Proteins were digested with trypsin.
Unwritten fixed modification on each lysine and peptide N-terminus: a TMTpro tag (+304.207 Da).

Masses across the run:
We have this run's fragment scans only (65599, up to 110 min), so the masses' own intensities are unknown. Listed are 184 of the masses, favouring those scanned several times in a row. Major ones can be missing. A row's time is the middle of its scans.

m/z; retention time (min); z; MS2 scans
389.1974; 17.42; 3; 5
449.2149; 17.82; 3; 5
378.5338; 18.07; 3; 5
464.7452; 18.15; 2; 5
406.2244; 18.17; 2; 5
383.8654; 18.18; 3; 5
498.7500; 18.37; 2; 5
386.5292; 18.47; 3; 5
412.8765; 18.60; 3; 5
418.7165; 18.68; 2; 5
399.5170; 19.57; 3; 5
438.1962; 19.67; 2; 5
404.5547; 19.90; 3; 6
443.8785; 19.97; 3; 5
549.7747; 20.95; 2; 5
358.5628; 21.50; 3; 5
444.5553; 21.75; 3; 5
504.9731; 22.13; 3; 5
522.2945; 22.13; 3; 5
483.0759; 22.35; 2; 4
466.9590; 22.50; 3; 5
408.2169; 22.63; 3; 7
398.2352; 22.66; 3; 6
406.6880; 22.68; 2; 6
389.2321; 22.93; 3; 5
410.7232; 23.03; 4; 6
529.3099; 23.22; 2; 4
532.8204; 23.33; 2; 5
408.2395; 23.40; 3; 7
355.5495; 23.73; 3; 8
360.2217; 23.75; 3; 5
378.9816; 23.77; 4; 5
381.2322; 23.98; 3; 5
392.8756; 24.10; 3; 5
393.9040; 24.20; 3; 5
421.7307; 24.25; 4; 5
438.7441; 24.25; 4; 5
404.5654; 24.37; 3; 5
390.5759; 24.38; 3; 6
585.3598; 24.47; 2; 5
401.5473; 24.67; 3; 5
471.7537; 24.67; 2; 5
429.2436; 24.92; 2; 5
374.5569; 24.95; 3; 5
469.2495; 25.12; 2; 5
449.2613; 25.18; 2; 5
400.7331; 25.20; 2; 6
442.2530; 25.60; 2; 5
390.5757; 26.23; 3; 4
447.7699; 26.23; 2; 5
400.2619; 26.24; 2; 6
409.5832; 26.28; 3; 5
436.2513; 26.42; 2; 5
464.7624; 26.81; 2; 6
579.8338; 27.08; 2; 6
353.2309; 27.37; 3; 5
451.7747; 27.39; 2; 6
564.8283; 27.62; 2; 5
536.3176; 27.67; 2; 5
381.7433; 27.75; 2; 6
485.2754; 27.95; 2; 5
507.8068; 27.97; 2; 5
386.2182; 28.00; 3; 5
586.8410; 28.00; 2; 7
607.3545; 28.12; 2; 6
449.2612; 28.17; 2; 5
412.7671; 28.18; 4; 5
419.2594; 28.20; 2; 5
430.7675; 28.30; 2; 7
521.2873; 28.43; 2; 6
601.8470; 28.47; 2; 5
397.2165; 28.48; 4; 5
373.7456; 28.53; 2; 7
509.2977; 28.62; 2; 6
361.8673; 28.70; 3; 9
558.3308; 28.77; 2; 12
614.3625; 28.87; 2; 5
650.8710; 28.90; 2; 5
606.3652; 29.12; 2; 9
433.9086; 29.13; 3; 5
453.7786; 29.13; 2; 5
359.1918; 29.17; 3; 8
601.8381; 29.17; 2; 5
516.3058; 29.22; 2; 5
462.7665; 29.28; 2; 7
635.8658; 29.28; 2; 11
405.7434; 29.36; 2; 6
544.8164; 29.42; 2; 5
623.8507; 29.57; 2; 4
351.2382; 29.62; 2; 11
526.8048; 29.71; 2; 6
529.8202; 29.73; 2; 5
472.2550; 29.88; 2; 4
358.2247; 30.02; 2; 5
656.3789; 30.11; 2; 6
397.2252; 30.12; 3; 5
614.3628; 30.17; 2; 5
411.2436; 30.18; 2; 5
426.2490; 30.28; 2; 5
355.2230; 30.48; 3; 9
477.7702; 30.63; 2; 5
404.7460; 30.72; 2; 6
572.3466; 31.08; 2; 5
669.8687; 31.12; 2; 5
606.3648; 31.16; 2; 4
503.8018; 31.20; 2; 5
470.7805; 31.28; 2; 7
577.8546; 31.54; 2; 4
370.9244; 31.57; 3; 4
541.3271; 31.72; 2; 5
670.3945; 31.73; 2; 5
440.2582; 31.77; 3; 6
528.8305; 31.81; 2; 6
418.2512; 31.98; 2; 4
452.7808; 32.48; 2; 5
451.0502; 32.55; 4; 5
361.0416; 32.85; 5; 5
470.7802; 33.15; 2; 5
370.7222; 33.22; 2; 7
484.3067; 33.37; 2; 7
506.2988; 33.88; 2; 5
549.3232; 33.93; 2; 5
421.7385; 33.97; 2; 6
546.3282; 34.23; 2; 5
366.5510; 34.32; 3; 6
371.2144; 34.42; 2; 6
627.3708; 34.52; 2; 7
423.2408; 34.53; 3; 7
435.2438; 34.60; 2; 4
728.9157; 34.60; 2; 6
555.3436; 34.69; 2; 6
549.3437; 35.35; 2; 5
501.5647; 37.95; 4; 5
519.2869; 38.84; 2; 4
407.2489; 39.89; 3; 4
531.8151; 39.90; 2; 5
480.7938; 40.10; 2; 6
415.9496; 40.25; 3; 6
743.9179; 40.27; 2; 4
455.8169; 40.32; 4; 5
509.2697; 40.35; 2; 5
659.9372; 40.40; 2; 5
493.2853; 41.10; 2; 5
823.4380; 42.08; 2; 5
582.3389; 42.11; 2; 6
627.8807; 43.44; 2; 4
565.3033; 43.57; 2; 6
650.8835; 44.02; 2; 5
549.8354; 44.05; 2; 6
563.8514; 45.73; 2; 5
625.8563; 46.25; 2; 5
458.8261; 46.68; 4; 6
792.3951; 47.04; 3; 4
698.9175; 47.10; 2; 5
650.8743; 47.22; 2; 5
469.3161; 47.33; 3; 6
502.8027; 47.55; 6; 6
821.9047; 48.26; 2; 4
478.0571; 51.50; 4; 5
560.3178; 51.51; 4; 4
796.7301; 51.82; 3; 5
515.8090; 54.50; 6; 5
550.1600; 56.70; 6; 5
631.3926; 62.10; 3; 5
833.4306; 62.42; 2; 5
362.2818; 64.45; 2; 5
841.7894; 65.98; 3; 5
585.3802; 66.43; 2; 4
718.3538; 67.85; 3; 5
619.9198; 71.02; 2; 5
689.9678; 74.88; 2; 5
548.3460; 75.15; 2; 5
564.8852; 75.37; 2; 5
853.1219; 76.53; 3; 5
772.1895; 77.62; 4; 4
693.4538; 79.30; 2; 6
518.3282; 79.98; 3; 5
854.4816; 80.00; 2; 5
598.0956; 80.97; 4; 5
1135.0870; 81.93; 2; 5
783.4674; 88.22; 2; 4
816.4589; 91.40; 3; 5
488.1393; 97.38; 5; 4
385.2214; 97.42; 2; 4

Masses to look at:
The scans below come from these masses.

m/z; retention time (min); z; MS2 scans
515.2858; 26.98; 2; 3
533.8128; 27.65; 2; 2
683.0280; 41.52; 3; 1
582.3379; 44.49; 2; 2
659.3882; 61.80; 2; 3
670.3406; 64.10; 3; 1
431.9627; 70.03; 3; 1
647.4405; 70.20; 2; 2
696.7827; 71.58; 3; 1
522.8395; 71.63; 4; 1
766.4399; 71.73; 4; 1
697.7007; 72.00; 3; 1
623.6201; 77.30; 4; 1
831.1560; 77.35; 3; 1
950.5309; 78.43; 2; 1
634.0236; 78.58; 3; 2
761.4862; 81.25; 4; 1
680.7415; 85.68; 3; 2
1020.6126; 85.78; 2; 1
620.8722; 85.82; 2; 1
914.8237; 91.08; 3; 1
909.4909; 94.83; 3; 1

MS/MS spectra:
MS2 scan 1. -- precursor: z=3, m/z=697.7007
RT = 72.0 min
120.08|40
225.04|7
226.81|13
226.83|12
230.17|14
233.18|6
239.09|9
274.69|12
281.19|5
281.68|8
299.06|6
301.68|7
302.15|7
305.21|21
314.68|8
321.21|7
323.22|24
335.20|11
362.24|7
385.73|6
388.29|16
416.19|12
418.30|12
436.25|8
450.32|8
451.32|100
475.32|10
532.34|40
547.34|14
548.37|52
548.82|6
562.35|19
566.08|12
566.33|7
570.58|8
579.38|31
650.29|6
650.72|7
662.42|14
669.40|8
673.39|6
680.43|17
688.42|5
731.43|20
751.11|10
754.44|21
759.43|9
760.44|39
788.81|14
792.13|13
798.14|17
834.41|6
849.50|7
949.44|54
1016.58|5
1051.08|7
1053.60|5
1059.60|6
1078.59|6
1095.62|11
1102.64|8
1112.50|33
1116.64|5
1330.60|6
Best hit: LEN(deam)GDDYFAVNPK
Conf.: fairly high
Peak labels:
ion	m/z
y1	451.32
y2	548.37
y2 2+	274.69
y3	662.42
b1	418.30
b2	547.34
b5	834.41
b6	949.44
b7	1112.50
b9	1330.60
Imm-F	120.08
cleaved tag	305.21

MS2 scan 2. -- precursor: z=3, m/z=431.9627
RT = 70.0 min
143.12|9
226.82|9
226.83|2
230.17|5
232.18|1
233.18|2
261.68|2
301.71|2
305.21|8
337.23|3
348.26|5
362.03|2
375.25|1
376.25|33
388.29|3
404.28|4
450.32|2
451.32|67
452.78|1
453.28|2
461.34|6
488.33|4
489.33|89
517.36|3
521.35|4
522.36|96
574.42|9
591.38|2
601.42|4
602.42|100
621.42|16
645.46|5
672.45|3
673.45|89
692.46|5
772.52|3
Best hit: ALLAVAK
Conf.: fairly high
Peak labels:
ion	m/z
y1	451.32
y2	522.36
y2 2+	261.68
y3	621.42
y4	692.46
b1	376.25
b2	489.33
b3	602.42
b4	673.45
b5	772.52
a1	348.26
a2	461.34
a3	574.42
a4	645.46
cleaved tag	305.21

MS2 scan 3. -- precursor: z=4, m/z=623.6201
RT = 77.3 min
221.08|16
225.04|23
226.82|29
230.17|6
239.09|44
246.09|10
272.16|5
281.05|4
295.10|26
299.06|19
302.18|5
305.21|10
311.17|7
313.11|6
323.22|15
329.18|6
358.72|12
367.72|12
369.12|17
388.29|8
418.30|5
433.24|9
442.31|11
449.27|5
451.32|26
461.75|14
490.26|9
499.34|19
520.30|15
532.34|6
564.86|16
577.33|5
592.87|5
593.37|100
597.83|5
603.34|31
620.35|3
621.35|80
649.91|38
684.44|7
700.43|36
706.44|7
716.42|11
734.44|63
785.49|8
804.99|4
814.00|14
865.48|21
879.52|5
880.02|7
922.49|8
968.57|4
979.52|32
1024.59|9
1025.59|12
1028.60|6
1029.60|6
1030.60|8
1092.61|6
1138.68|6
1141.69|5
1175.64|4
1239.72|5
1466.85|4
Best hit: SGATIMGGLTLGMNKK
Conf.: high
Peak labels:
ion	m/z
y1	451.32
y2 2+	442.31
y3 2+	499.34
y4 2+	564.86
y5 2+	593.37
y6 2+	649.91
y7 2+	700.43
y9 2+	785.49
y10 2+	814.00
y11 2+	879.52
b2	449.27
b3	520.30
b4	621.35
b5	734.44
b6	865.48
b7	922.49
b8	979.52
y10-H2O 2+	804.99
b4-H2O	603.34
b5-H2O	716.42
b10-H2O	1175.64
a5	706.44
internal-MN	246.09
internal-GLT	272.16
internal-GGLT	329.18
cleaved tag	305.21

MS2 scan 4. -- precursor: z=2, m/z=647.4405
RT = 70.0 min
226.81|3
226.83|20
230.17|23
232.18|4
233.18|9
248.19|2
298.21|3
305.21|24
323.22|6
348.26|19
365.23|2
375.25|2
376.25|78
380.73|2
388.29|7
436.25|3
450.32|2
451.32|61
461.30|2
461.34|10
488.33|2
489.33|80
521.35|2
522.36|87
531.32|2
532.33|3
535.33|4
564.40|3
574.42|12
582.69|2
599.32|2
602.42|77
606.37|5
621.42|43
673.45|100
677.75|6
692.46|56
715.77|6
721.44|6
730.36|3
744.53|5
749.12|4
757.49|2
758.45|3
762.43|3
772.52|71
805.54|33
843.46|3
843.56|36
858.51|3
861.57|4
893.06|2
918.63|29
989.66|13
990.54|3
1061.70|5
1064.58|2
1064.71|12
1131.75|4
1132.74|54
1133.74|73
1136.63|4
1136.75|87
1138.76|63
Same neutral mass as scan 2, in a different charge state and at about the same time. The peaks in common include scan 2's b2, b3, b4, b5, y1, y2, y3 and y4.
Best hit: ALLAVAK
Conf.: fairly high
Peak labels:
ion	m/z
y1	451.32
y2	522.36
y3	621.42
y4	692.46
y5	805.54
y6	918.63
b1	376.25
b2	489.33
b3	602.42
b4	673.45
b5	772.52
b6	843.56
a1	348.26
a2	461.34
a3	574.42
a5	744.53
internal-LLA	298.21
cleaved tag	305.21

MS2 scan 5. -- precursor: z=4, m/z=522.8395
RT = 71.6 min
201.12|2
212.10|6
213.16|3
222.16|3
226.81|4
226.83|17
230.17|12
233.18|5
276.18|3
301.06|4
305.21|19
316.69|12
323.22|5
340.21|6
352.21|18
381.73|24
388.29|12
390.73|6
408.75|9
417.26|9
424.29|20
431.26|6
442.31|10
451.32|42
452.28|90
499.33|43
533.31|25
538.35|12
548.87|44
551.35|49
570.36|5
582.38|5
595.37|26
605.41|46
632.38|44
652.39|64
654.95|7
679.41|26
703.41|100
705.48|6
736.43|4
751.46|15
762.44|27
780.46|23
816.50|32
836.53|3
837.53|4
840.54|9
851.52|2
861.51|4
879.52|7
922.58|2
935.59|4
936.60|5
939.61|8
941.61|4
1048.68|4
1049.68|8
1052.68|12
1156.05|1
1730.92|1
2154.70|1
Best hit: FVQTVLVNKK
Conf.: high
Peak labels:
ion	m/z
y1	451.32
y2 2+	442.31
y3 2+	499.33
y4 2+	548.87
y5 2+	605.41
y6 2+	654.95
b1	452.28
b2	551.35
b3	679.41
b4	780.46
b5	879.52
b4-H2O	762.44
b5-H2O	861.51
a1	424.29
internal-TV	201.12
internal-VL	213.16
cleaved tag	305.21

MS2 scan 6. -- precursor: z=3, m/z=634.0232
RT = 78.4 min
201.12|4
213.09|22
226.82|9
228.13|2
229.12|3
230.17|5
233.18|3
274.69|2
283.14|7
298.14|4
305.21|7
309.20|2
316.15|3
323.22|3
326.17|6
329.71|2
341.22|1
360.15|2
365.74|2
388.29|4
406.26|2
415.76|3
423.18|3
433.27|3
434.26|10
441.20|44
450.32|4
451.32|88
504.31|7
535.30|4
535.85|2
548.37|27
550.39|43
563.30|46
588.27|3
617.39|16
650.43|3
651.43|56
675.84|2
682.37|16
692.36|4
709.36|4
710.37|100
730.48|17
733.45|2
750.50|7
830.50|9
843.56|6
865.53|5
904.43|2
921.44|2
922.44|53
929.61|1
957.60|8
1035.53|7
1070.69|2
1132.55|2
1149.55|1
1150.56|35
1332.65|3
Best hit: EEFPDLDVTVK
Conf.: high
Peak labels:
ion	m/z
y1	451.32
y2	550.39
y3	651.43
y4	750.50
y5	865.53
y5 2+	433.27
b1	434.26
b2	563.30
b3	710.37
b5	922.44
b6	1035.53
b7	1150.56
b3-H2O	692.36
b5-H2O	904.43
b7-H2O	1132.55
b9-H2O	1332.65
a1	406.26
a2	535.30
a3	682.37
internal-VT	201.12
internal-PD	213.09
internal-DL	229.12
internal-DVT-H2O	298.14
internal-DVT	316.15
internal-PDL	326.17
internal-FPD	360.15
internal-PDLD	441.20
cleaved tag	305.21
Another precursor seems to contribute: QALILNLPGQPK, 3+, precursor 634.07. Ions: b2 504.31, y2 548.37, b3 617.39, b4 730.48, y4 733.45, y5 830.50, b5 843.56, b6 957.60, b7 1070.69

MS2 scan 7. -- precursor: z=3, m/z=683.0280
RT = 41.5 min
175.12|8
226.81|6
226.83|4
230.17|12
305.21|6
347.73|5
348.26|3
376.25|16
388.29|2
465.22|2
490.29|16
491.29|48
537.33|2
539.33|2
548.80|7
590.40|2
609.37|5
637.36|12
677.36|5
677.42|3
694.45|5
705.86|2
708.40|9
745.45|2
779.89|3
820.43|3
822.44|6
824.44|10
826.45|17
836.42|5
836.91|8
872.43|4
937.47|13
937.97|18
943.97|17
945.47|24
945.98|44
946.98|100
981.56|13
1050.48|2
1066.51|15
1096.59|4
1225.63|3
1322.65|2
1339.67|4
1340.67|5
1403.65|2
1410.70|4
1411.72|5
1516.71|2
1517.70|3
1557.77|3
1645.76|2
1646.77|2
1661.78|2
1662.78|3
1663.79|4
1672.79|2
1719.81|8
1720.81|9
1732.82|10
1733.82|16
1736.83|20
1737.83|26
Best hit: ANFANEDGTESKR
Conf.: high
Peak labels:
ion	m/z
y1	175.12
y3	694.45
y3 2+	347.73
y6	981.56
y6 2+	491.29
y7	1096.59
y7 2+	548.80
y8	1225.63
y9	1339.67
y10	1410.70
y10 2+	705.86
y11	1557.77
y12 2+	836.42
b1	376.25
b2	490.29
b3	637.36
b4	708.40
b5	822.44
b7	1066.51
y2-NH3	590.40
y3-NH3	677.42
y9-NH3	1322.65
a1	348.26
a3	609.37
parent-NH3 3+	677.36
cleaved tag	305.21
y9 13C	1340.67

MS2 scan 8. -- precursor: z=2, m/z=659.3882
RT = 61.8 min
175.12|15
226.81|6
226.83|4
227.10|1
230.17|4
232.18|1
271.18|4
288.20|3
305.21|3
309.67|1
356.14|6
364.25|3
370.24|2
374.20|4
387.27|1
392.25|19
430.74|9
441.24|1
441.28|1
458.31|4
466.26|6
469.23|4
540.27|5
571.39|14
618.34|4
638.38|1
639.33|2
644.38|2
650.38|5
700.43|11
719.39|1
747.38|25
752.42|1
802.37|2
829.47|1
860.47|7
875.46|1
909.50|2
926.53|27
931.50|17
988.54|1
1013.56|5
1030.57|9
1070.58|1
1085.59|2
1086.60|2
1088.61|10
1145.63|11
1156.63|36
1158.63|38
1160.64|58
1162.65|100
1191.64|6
Best hit: SPEEIAVLR
Conf.: high
Peak labels:
ion	m/z
y1	175.12
y2	288.20
y3	387.27
y4	458.31
y5	571.39
y6	700.43
y7	829.47
y8	926.53
b1	392.25
b3	618.34
b4	747.38
b5	860.47
b6	931.50
b7	1030.57
y2-NH3	271.18
y3-NH3	370.24
y4-NH3	441.28
y8-NH3	909.50
a1	364.25
a4	719.39
parent-H2O 2+	650.38
internal-PEE	356.14
internal-PEEI	469.23
internal-PEEIA	540.27
internal-PEEIAV	639.33
cleaved tag	305.21

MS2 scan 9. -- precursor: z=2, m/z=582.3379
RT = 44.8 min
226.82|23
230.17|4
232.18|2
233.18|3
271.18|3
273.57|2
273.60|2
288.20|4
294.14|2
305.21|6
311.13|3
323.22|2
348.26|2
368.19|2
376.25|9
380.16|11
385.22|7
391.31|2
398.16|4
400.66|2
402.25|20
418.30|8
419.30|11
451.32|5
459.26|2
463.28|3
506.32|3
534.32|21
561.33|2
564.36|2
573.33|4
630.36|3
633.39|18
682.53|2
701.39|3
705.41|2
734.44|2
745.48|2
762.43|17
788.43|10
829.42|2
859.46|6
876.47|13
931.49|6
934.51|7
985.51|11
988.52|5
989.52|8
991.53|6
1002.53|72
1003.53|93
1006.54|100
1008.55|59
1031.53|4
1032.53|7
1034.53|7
Best hit: ASAVENLR
Conf.: high
Peak labels:
ion	m/z
y2	288.20
y3	402.25
y5	630.36
y6	701.39
y7	788.43
b1	376.25
b2	463.28
b3	534.32
b4	633.39
b5	762.43
b6	876.47
y2-NH3	271.18
y3-NH3	385.22
a1	348.26
a3	506.32
a5	734.44
parent-H2O 2+	573.33
cleaved tag	305.21

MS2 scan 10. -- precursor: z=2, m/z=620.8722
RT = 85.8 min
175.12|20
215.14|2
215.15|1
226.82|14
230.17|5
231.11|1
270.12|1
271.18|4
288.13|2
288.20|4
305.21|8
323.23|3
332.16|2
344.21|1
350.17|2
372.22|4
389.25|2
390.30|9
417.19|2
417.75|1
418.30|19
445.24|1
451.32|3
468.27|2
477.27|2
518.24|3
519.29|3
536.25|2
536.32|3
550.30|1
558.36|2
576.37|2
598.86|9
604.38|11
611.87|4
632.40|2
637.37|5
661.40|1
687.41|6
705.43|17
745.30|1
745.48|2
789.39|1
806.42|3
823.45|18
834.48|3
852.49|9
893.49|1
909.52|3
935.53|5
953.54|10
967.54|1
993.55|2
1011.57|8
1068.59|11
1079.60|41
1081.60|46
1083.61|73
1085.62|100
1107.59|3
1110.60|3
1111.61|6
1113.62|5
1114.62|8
Best hit: IWTFTLR
Conf.: high
Peak labels:
ion	m/z
y1	175.12
y2	288.20
y3	389.25
y4	536.32
y5	637.37
y6	823.45
b1	418.30
b2	604.38
b3	705.43
b4	852.49
b5	953.54
y2-NH3	271.18
y3-NH3	372.22
y4-NH3	519.29
y6-NH3	806.42
b3-H2O	687.41
b4-H2O	834.48
b5-H2O	935.53
a1	390.30
parent-H2O 2+	611.87
internal-TFT-H2O	332.16
internal-TFT	350.17
internal-WTFT	536.25
cleaved tag	305.21

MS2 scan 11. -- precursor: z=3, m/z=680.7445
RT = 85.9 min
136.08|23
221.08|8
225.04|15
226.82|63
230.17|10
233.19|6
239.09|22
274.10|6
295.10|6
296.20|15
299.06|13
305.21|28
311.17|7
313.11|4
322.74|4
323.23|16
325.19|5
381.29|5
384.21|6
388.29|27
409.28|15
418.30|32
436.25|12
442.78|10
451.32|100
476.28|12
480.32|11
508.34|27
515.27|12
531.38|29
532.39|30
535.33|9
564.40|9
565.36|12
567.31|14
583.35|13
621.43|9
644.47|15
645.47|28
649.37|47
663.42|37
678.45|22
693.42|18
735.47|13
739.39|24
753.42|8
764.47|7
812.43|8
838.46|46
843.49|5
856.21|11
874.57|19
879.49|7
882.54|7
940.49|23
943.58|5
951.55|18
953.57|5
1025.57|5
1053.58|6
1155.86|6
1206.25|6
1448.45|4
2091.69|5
Best hit: MVNYQLIPVNLK
Conf.: high
Peak labels:
ion	m/z
y1	451.32
y2	564.40
y3	678.45
y5	874.57
b1	436.25
b2	535.33
b3	649.37
b4	812.43
b5	940.49
b6	1053.58
a6	1025.57
internal-PVN	311.17
Imm-Y	136.08
cleaved tag	305.21

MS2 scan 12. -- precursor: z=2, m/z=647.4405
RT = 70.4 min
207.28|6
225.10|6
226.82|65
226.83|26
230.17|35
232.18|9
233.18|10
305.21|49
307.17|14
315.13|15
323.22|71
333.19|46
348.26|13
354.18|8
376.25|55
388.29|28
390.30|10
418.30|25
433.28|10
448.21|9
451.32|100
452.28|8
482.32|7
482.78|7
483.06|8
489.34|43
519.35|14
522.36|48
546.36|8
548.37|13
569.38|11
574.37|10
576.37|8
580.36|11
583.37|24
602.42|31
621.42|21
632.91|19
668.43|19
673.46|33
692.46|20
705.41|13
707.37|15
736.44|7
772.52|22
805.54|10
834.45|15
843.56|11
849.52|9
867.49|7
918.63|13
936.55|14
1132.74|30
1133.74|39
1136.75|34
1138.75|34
Same precursor as scan 4 and at about the same time. Recurring here: scan 4's b5, b6, y1, y2, y3, y4, y5 and y6.
Best hit: ALLAVAK
Conf.: fairly high
Peak labels:
ion	m/z
y1	451.32
y2	522.36
y3	621.42
y4	692.46
y5	805.54
y6	918.63
b1	376.25
b2	489.34
b3	602.42
b4	673.46
b5	772.52
b6	843.56
a1	348.26
cleaved tag	305.21

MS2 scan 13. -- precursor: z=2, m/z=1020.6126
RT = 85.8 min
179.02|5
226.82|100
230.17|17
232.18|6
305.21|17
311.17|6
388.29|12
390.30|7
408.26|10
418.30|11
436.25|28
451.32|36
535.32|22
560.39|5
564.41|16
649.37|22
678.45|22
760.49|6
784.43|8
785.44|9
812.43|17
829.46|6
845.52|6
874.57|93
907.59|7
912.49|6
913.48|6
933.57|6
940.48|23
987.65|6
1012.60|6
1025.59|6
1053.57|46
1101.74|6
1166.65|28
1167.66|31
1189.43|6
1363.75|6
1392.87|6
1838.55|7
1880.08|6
Same neutral mass as scan 11, in a different charge state and at about the same time. Shared peaks include scan 11's b3, b4, b5, b6, y1, y2, y3 and y5.
Best hit: MVNYQLIPVNLK
Conf.: high
Peak labels:
ion	m/z
y1	451.32
y2	564.41
y3	678.45
y5	874.57
y6	987.65
b1	436.25
b2	535.32
b3	649.37
b4	812.43
b5	940.48
b6	1053.57
b7	1166.65
y4-NH3	760.49
a1	408.26
a4	784.43
a5	912.49
internal-PVN	311.17
cleaved tag	305.21
a5 13C	913.48
b7 13C	1167.66

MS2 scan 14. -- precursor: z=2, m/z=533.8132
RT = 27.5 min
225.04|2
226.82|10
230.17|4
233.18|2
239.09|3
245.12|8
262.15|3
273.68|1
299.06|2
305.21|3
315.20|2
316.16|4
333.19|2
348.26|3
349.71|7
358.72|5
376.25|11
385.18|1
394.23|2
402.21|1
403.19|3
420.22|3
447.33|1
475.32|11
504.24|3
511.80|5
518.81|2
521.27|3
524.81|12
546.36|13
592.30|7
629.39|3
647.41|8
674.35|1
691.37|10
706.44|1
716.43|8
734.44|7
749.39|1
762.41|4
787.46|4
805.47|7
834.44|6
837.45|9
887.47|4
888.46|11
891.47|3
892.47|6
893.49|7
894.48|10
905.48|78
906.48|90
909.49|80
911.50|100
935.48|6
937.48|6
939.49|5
Best hit: AVATSASR
Conf.: high
Peak labels:
ion	m/z
y2	262.15
y3	333.19
y4	420.22
y5	521.27
y6	592.30
y7	691.37
b1	376.25
b2	475.32
b3	546.36
b4	647.41
b5	734.44
b6	805.47
y2-NH3	245.12
y3-NH3	316.16
y4-H2O	402.21
y4-NH3	403.19
y5-NH3	504.24
y7-NH3	674.35
b4-H2O	629.39
b5-H2O	716.43
b6-H2O	787.46
a1	348.26
a2	447.33
a5	706.44
parent-H2O 2+	524.81
cleaved tag	305.21

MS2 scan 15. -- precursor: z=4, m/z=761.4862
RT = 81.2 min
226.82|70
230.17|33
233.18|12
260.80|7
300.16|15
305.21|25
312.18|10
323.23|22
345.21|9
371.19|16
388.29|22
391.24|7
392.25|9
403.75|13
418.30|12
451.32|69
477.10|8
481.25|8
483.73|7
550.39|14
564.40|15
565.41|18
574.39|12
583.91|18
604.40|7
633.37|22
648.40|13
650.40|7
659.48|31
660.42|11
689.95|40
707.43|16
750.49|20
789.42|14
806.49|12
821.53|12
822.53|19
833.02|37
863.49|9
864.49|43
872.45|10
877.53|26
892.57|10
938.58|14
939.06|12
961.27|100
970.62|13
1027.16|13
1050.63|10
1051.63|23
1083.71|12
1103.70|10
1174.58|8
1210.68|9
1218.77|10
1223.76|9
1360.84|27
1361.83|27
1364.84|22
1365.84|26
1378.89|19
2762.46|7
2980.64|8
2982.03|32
Best hit: SLTTVALLEKPDALKVK
Conf.: high
Peak labels:
ion	m/z
y1	451.32
y2	550.39
y5 2+	583.91
y7	1378.89
y7 2+	689.95
y8 3+	604.40
y9 2+	970.62
y10 2+	1027.16
y11 2+	1083.71
b1	392.25
b4	707.43
b5	806.49
b6	877.53
b8	1103.70
b10 2+	833.02
b12 2+	939.06
internal-DAL	300.16
cleaved tag	305.21

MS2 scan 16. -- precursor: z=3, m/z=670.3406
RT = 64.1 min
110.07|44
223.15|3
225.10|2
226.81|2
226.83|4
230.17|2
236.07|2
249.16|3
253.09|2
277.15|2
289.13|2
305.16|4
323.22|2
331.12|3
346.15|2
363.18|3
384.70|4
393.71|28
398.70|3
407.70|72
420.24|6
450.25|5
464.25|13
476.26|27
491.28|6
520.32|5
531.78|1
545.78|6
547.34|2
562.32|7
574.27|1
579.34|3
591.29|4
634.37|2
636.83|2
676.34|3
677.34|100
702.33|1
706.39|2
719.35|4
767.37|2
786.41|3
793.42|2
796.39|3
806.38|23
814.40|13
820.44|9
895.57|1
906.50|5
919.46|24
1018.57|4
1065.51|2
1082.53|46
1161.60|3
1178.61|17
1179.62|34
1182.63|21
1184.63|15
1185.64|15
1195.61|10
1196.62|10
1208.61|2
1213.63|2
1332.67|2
Best hit: DAADHIYLSQDLGMR
Conf.: high
Peak labels:
ion	m/z
y3	363.18
y4	476.26
y5	591.29
y6	719.35
y7	806.38
y8	919.46
y9	1082.53
y10	1195.61
y11	1332.67
b1	420.24
b2	491.28
b3	562.32
b4	677.34
b5	814.40
b5 2+	407.70
b6 2+	464.25
b7 2+	545.78
b11 2+	767.37
y2-NH3	289.13
y3-NH3	346.15
y5-NH3	574.27
y6-NH3	702.33
b5-H2O	796.39
b5-H2O 2+	398.70
b9-H2O 2+	636.83
a5	786.41
internal-DH-CO	225.10
internal-IY-CO	249.16
internal-DH	253.09
internal-IY	277.15
internal-SQD	331.12
Imm-H	110.07
y10 13C	1196.62
Another precursor seems to contribute: ELSGEVVFR, 2+, precursor 670.38. Ions: y4 520.32, b2 547.34, b3 634.37, y6 706.39, y7 793.42, b5 820.44, y8 906.50, b7 1018.57

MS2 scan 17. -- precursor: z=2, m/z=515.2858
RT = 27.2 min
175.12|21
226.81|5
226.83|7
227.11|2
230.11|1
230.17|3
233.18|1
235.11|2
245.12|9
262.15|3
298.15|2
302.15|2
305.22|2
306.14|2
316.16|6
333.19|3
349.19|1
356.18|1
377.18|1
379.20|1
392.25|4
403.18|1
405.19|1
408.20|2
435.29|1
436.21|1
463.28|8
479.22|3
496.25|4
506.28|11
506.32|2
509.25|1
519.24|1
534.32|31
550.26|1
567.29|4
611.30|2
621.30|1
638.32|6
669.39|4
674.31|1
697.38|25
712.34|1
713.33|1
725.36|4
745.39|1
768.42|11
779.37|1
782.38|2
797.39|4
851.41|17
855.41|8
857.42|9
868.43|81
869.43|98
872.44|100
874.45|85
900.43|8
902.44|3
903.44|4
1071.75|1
Best hit: SAAYASR
Conf.: fairly high
Peak labels:
ion	m/z
y1	175.12
y2	262.15
y3	333.19
y4	496.25
y5	567.29
y6	638.32
b1	392.25
b2	463.28
b3	534.32
b4	697.38
b5	768.42
y2-NH3	245.12
y3-NH3	316.16
y4-NH3	479.22
y5-NH3	550.26
y6-NH3	621.30
a2	435.29
a3	506.32
a4	669.39
parent-H2O 2+	506.28
internal-AAY	306.14
internal-AAYA	377.18
cleaved tag	305.22

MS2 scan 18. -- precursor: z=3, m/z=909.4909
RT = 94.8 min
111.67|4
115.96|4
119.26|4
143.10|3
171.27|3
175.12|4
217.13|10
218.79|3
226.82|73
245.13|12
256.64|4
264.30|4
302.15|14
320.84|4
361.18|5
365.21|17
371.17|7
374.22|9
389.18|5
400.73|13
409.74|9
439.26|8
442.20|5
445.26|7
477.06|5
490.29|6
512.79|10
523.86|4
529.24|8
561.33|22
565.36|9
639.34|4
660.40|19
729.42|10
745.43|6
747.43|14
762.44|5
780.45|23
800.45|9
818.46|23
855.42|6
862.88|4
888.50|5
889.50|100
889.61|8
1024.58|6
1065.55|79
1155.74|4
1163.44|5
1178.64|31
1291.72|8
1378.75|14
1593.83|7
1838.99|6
Best hit: QGAVSAAPFGSASILPISWMYIR
Conf.: high
Peak labels:
ion	m/z
y1	175.12
y6	855.42
y8	1065.55
y9	1178.64
y10	1291.72
y11	1378.75
y14	1593.83
b2	490.29
b3	561.33
b4	660.40
b5	747.43
b6	818.46
b7	889.50
b5-H2O	729.42
b6-H2O	800.45
internal-PF-CO	217.13
internal-PF	245.13
internal-PFG	302.15
internal-PFGS	389.18

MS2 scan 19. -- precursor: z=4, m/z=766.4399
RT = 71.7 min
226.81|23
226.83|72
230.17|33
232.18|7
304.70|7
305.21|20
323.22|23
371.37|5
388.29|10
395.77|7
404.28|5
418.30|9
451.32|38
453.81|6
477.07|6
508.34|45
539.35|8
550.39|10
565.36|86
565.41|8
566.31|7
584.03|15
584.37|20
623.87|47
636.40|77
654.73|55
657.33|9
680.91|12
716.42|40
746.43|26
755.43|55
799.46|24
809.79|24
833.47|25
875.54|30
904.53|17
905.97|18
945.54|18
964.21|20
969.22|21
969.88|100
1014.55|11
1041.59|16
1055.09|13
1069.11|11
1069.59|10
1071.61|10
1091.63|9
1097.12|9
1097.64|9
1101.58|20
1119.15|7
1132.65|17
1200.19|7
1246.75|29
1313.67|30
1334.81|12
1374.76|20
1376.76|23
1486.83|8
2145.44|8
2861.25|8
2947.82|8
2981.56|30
Best hit: FRPLTLVDAKPDSSGAYAGGK
Conf.: high
Peak labels:
ion	m/z
y1	451.32
y2	508.34
y3	565.36
y4	636.40
y5	799.46
y8	1014.55
y9	1101.58
y11	1313.67
y11 2+	657.33
b2 2+	304.70
b8	1246.75
b8 2+	623.87
b10 2+	875.54
b10 3+	584.03
b12 3+	654.73
b15 2+	1097.12
b16 2+	1132.65
b16 3+	755.43
b17 3+	809.79
b18 3+	833.47
internal-DAKP	716.42
cleaved tag	305.21
b10 3+ 13C	584.37

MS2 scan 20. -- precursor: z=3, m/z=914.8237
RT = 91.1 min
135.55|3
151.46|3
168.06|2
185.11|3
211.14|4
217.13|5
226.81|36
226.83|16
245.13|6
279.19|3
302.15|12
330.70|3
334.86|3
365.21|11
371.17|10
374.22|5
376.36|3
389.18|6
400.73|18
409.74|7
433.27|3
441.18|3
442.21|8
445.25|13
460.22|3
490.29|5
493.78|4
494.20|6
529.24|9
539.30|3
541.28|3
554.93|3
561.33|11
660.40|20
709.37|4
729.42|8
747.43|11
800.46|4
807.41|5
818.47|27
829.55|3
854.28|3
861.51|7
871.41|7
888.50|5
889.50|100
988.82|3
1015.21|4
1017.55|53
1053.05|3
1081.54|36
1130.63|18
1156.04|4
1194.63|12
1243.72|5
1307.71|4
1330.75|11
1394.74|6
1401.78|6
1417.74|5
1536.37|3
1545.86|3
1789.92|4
Against scan 18, this peptide measures about 16.00 Da heavier. Shared peaks include that scan's b2, b3, b4, b5, b6 and b7. Shifted by that mass: scan 18's y6 to 871.41, y8 to 1081.54, y9 to 1194.63, y10 to 1307.71, y11 to 1394.74.
Best hit: QGAVSAAPFGSASILPISWM(ox)YIR
Conf.: high
Peak labels:
ion	m/z
y6	871.41
y8	1081.54
y8 2+	541.28
y9	1194.63
y10	1307.71
y11	1394.74
b1	433.27
b2	490.29
b3	561.33
b4	660.40
b5	747.43
b6	818.47
b7	889.50
y6-CH4SO	807.41
y8-CH4SO	1017.55
y9-CH4SO	1130.63
y10-CH4SO	1243.72
y11-CH4SO	1330.75
y12-CH4SO	1401.78
b5-H2O	729.42
b6-H2O	800.46
b13-H2O	1417.74
a7	861.51
internal-LP	211.14
internal-PF-CO	217.13
internal-PF	245.13
internal-PFG	302.15
internal-PFGS	389.18
internal-PFGSA	460.22

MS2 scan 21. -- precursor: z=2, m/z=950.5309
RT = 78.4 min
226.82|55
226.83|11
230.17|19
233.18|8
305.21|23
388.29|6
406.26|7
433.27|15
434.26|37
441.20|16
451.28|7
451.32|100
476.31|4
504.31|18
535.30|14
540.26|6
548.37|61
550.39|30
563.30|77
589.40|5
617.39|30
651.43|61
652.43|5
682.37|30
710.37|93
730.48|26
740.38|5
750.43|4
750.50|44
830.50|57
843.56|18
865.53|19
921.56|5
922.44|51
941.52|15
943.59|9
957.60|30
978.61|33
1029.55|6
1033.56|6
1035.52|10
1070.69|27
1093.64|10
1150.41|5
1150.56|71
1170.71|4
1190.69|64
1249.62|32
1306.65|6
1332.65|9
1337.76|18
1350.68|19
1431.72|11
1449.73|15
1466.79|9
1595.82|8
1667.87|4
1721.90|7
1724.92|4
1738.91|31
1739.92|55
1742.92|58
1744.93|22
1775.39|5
Same neutral mass as scan 6, in a different charge state and at about the same time. The peaks in common include scan 6's b6, b7, y1, y2, y3, y4, y5 and y5 2+.
Best hit: EEFPDLDVTVK
Conf.: high
Peak labels:
ion	m/z
y1	451.32
y2	550.39
y3	651.43
y4	750.50
y5	865.53
y5 2+	433.27
y6	978.61
y7	1093.64
y8	1190.69
y9	1337.76
b1	434.26
b2	563.30
b3	710.37
b5	922.44
b6	1035.52
b7	1150.56
b8	1249.62
b9	1350.68
b9-H2O	1332.65
b10-H2O	1431.72
a1	406.26
a2	535.30
a3	682.37
parent-H2O 2+	941.52
internal-PDLD	441.20
internal-PDLDV	540.26
cleaved tag	305.21
Another precursor seems to contribute: QALILNLPGQPK, 2+, precursor 950.60. Ions: b2 504.31, y2 548.37, b3 617.39, b4 730.48, y5 830.50, b5 843.56, y6 943.59, b6 957.60, b7 1070.69, y8 1170.71

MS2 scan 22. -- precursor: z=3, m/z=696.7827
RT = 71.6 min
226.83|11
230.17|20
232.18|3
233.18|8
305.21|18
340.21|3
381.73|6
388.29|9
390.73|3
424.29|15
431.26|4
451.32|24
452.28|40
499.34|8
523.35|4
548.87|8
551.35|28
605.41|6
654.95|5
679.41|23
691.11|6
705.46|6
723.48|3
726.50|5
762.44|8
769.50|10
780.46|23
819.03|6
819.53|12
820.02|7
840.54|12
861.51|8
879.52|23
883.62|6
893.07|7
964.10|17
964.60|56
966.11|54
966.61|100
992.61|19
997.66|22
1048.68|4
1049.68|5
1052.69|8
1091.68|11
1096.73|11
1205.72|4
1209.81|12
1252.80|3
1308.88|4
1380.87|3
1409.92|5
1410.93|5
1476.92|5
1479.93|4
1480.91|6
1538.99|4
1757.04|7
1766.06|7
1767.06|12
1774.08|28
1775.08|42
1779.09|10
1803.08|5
The same neutral mass as scan 5, in a different charge state and at about the same time. The peaks in common include scan 5's b3, b4, b5, y1, y3 2+, y4 2+, y5 2+ and y6 2+.
Best hit: FVQTVLVNKK
Conf.: high
Peak labels:
ion	m/z
y1	451.32
y2	883.62
y3	997.66
y3 2+	499.34
y4	1096.73
y4 2+	548.87
y5	1209.81
y5 2+	605.41
y6	1308.88
y6 2+	654.95
y7	1409.92
y7 2+	705.46
y8 2+	769.50
y9 2+	819.03
b1	452.28
b2	551.35
b3	679.41
b4	780.46
b5	879.52
b6	992.61
b7	1091.68
b8	1205.72
b4-H2O	762.44
b5-H2O	861.51
a1	424.29
a2	523.35
parent-NH3 3+	691.11
cleaved tag	305.21
y9 2+ 13C	819.53
y7 13C	1410.93

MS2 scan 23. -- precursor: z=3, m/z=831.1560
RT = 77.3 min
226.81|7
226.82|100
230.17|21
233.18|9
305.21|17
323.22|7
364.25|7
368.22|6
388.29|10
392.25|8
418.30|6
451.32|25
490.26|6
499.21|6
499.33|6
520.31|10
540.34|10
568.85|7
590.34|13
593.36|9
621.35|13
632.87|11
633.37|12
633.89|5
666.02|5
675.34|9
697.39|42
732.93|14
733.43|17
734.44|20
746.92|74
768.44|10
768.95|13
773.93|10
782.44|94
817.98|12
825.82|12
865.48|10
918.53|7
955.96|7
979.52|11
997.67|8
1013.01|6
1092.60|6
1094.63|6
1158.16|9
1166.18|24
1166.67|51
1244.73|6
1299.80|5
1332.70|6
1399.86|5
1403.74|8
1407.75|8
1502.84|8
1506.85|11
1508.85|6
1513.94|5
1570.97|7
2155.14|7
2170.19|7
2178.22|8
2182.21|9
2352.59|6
The same neutral mass as scan 3, at another charge and at about the same time. Shared peaks include scan 3's b3, b4, b5, b6, b8, y1, y3 2+ and y5 2+.
Best hit: SGATIMGGLTLGMNKK
Conf.: fairly high
Peak labels:
ion	m/z
y1	451.32
y3	997.67
y3 2+	499.33
y5 2+	593.36
y7	1399.86
b1	392.25
b3	520.31
b4	621.35
b5	734.44
b6	865.48
b8	979.52
b9	1092.60
a1	364.25
cleaved tag	305.21

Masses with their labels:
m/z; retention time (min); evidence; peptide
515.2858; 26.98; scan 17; SAAYASR
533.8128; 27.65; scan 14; AVATSASR
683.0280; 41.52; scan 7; ANFANEDGTESKR
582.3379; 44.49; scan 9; ASAVENLR
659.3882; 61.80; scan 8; SPEEIAVLR
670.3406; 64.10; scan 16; DAADHIYLSQDLGMR
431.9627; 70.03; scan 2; ALLAVAK
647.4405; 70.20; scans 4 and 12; ALLAVAK
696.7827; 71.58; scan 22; FVQTVLVNKK
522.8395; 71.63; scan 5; FVQTVLVNKK
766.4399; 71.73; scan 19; FRPLTLVDAKPDSSGAYAGGK
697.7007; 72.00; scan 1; LEN(deam)GDDYFAVNPK
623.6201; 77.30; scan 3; SGATIMGGLTLGMNKK
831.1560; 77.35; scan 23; SGATIMGGLTLGMNKK
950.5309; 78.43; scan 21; EEFPDLDVTVK
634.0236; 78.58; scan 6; EEFPDLDVTVK
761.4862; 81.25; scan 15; SLTTVALLEKPDALKVK
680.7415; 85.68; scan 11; MVNYQLIPVNLK
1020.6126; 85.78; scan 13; MVNYQLIPVNLK
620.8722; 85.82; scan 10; IWTFTLR
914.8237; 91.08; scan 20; QGAVSAAPFGSASILPISWM(ox)YIR
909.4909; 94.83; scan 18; QGAVSAAPFGSASILPISWMYIR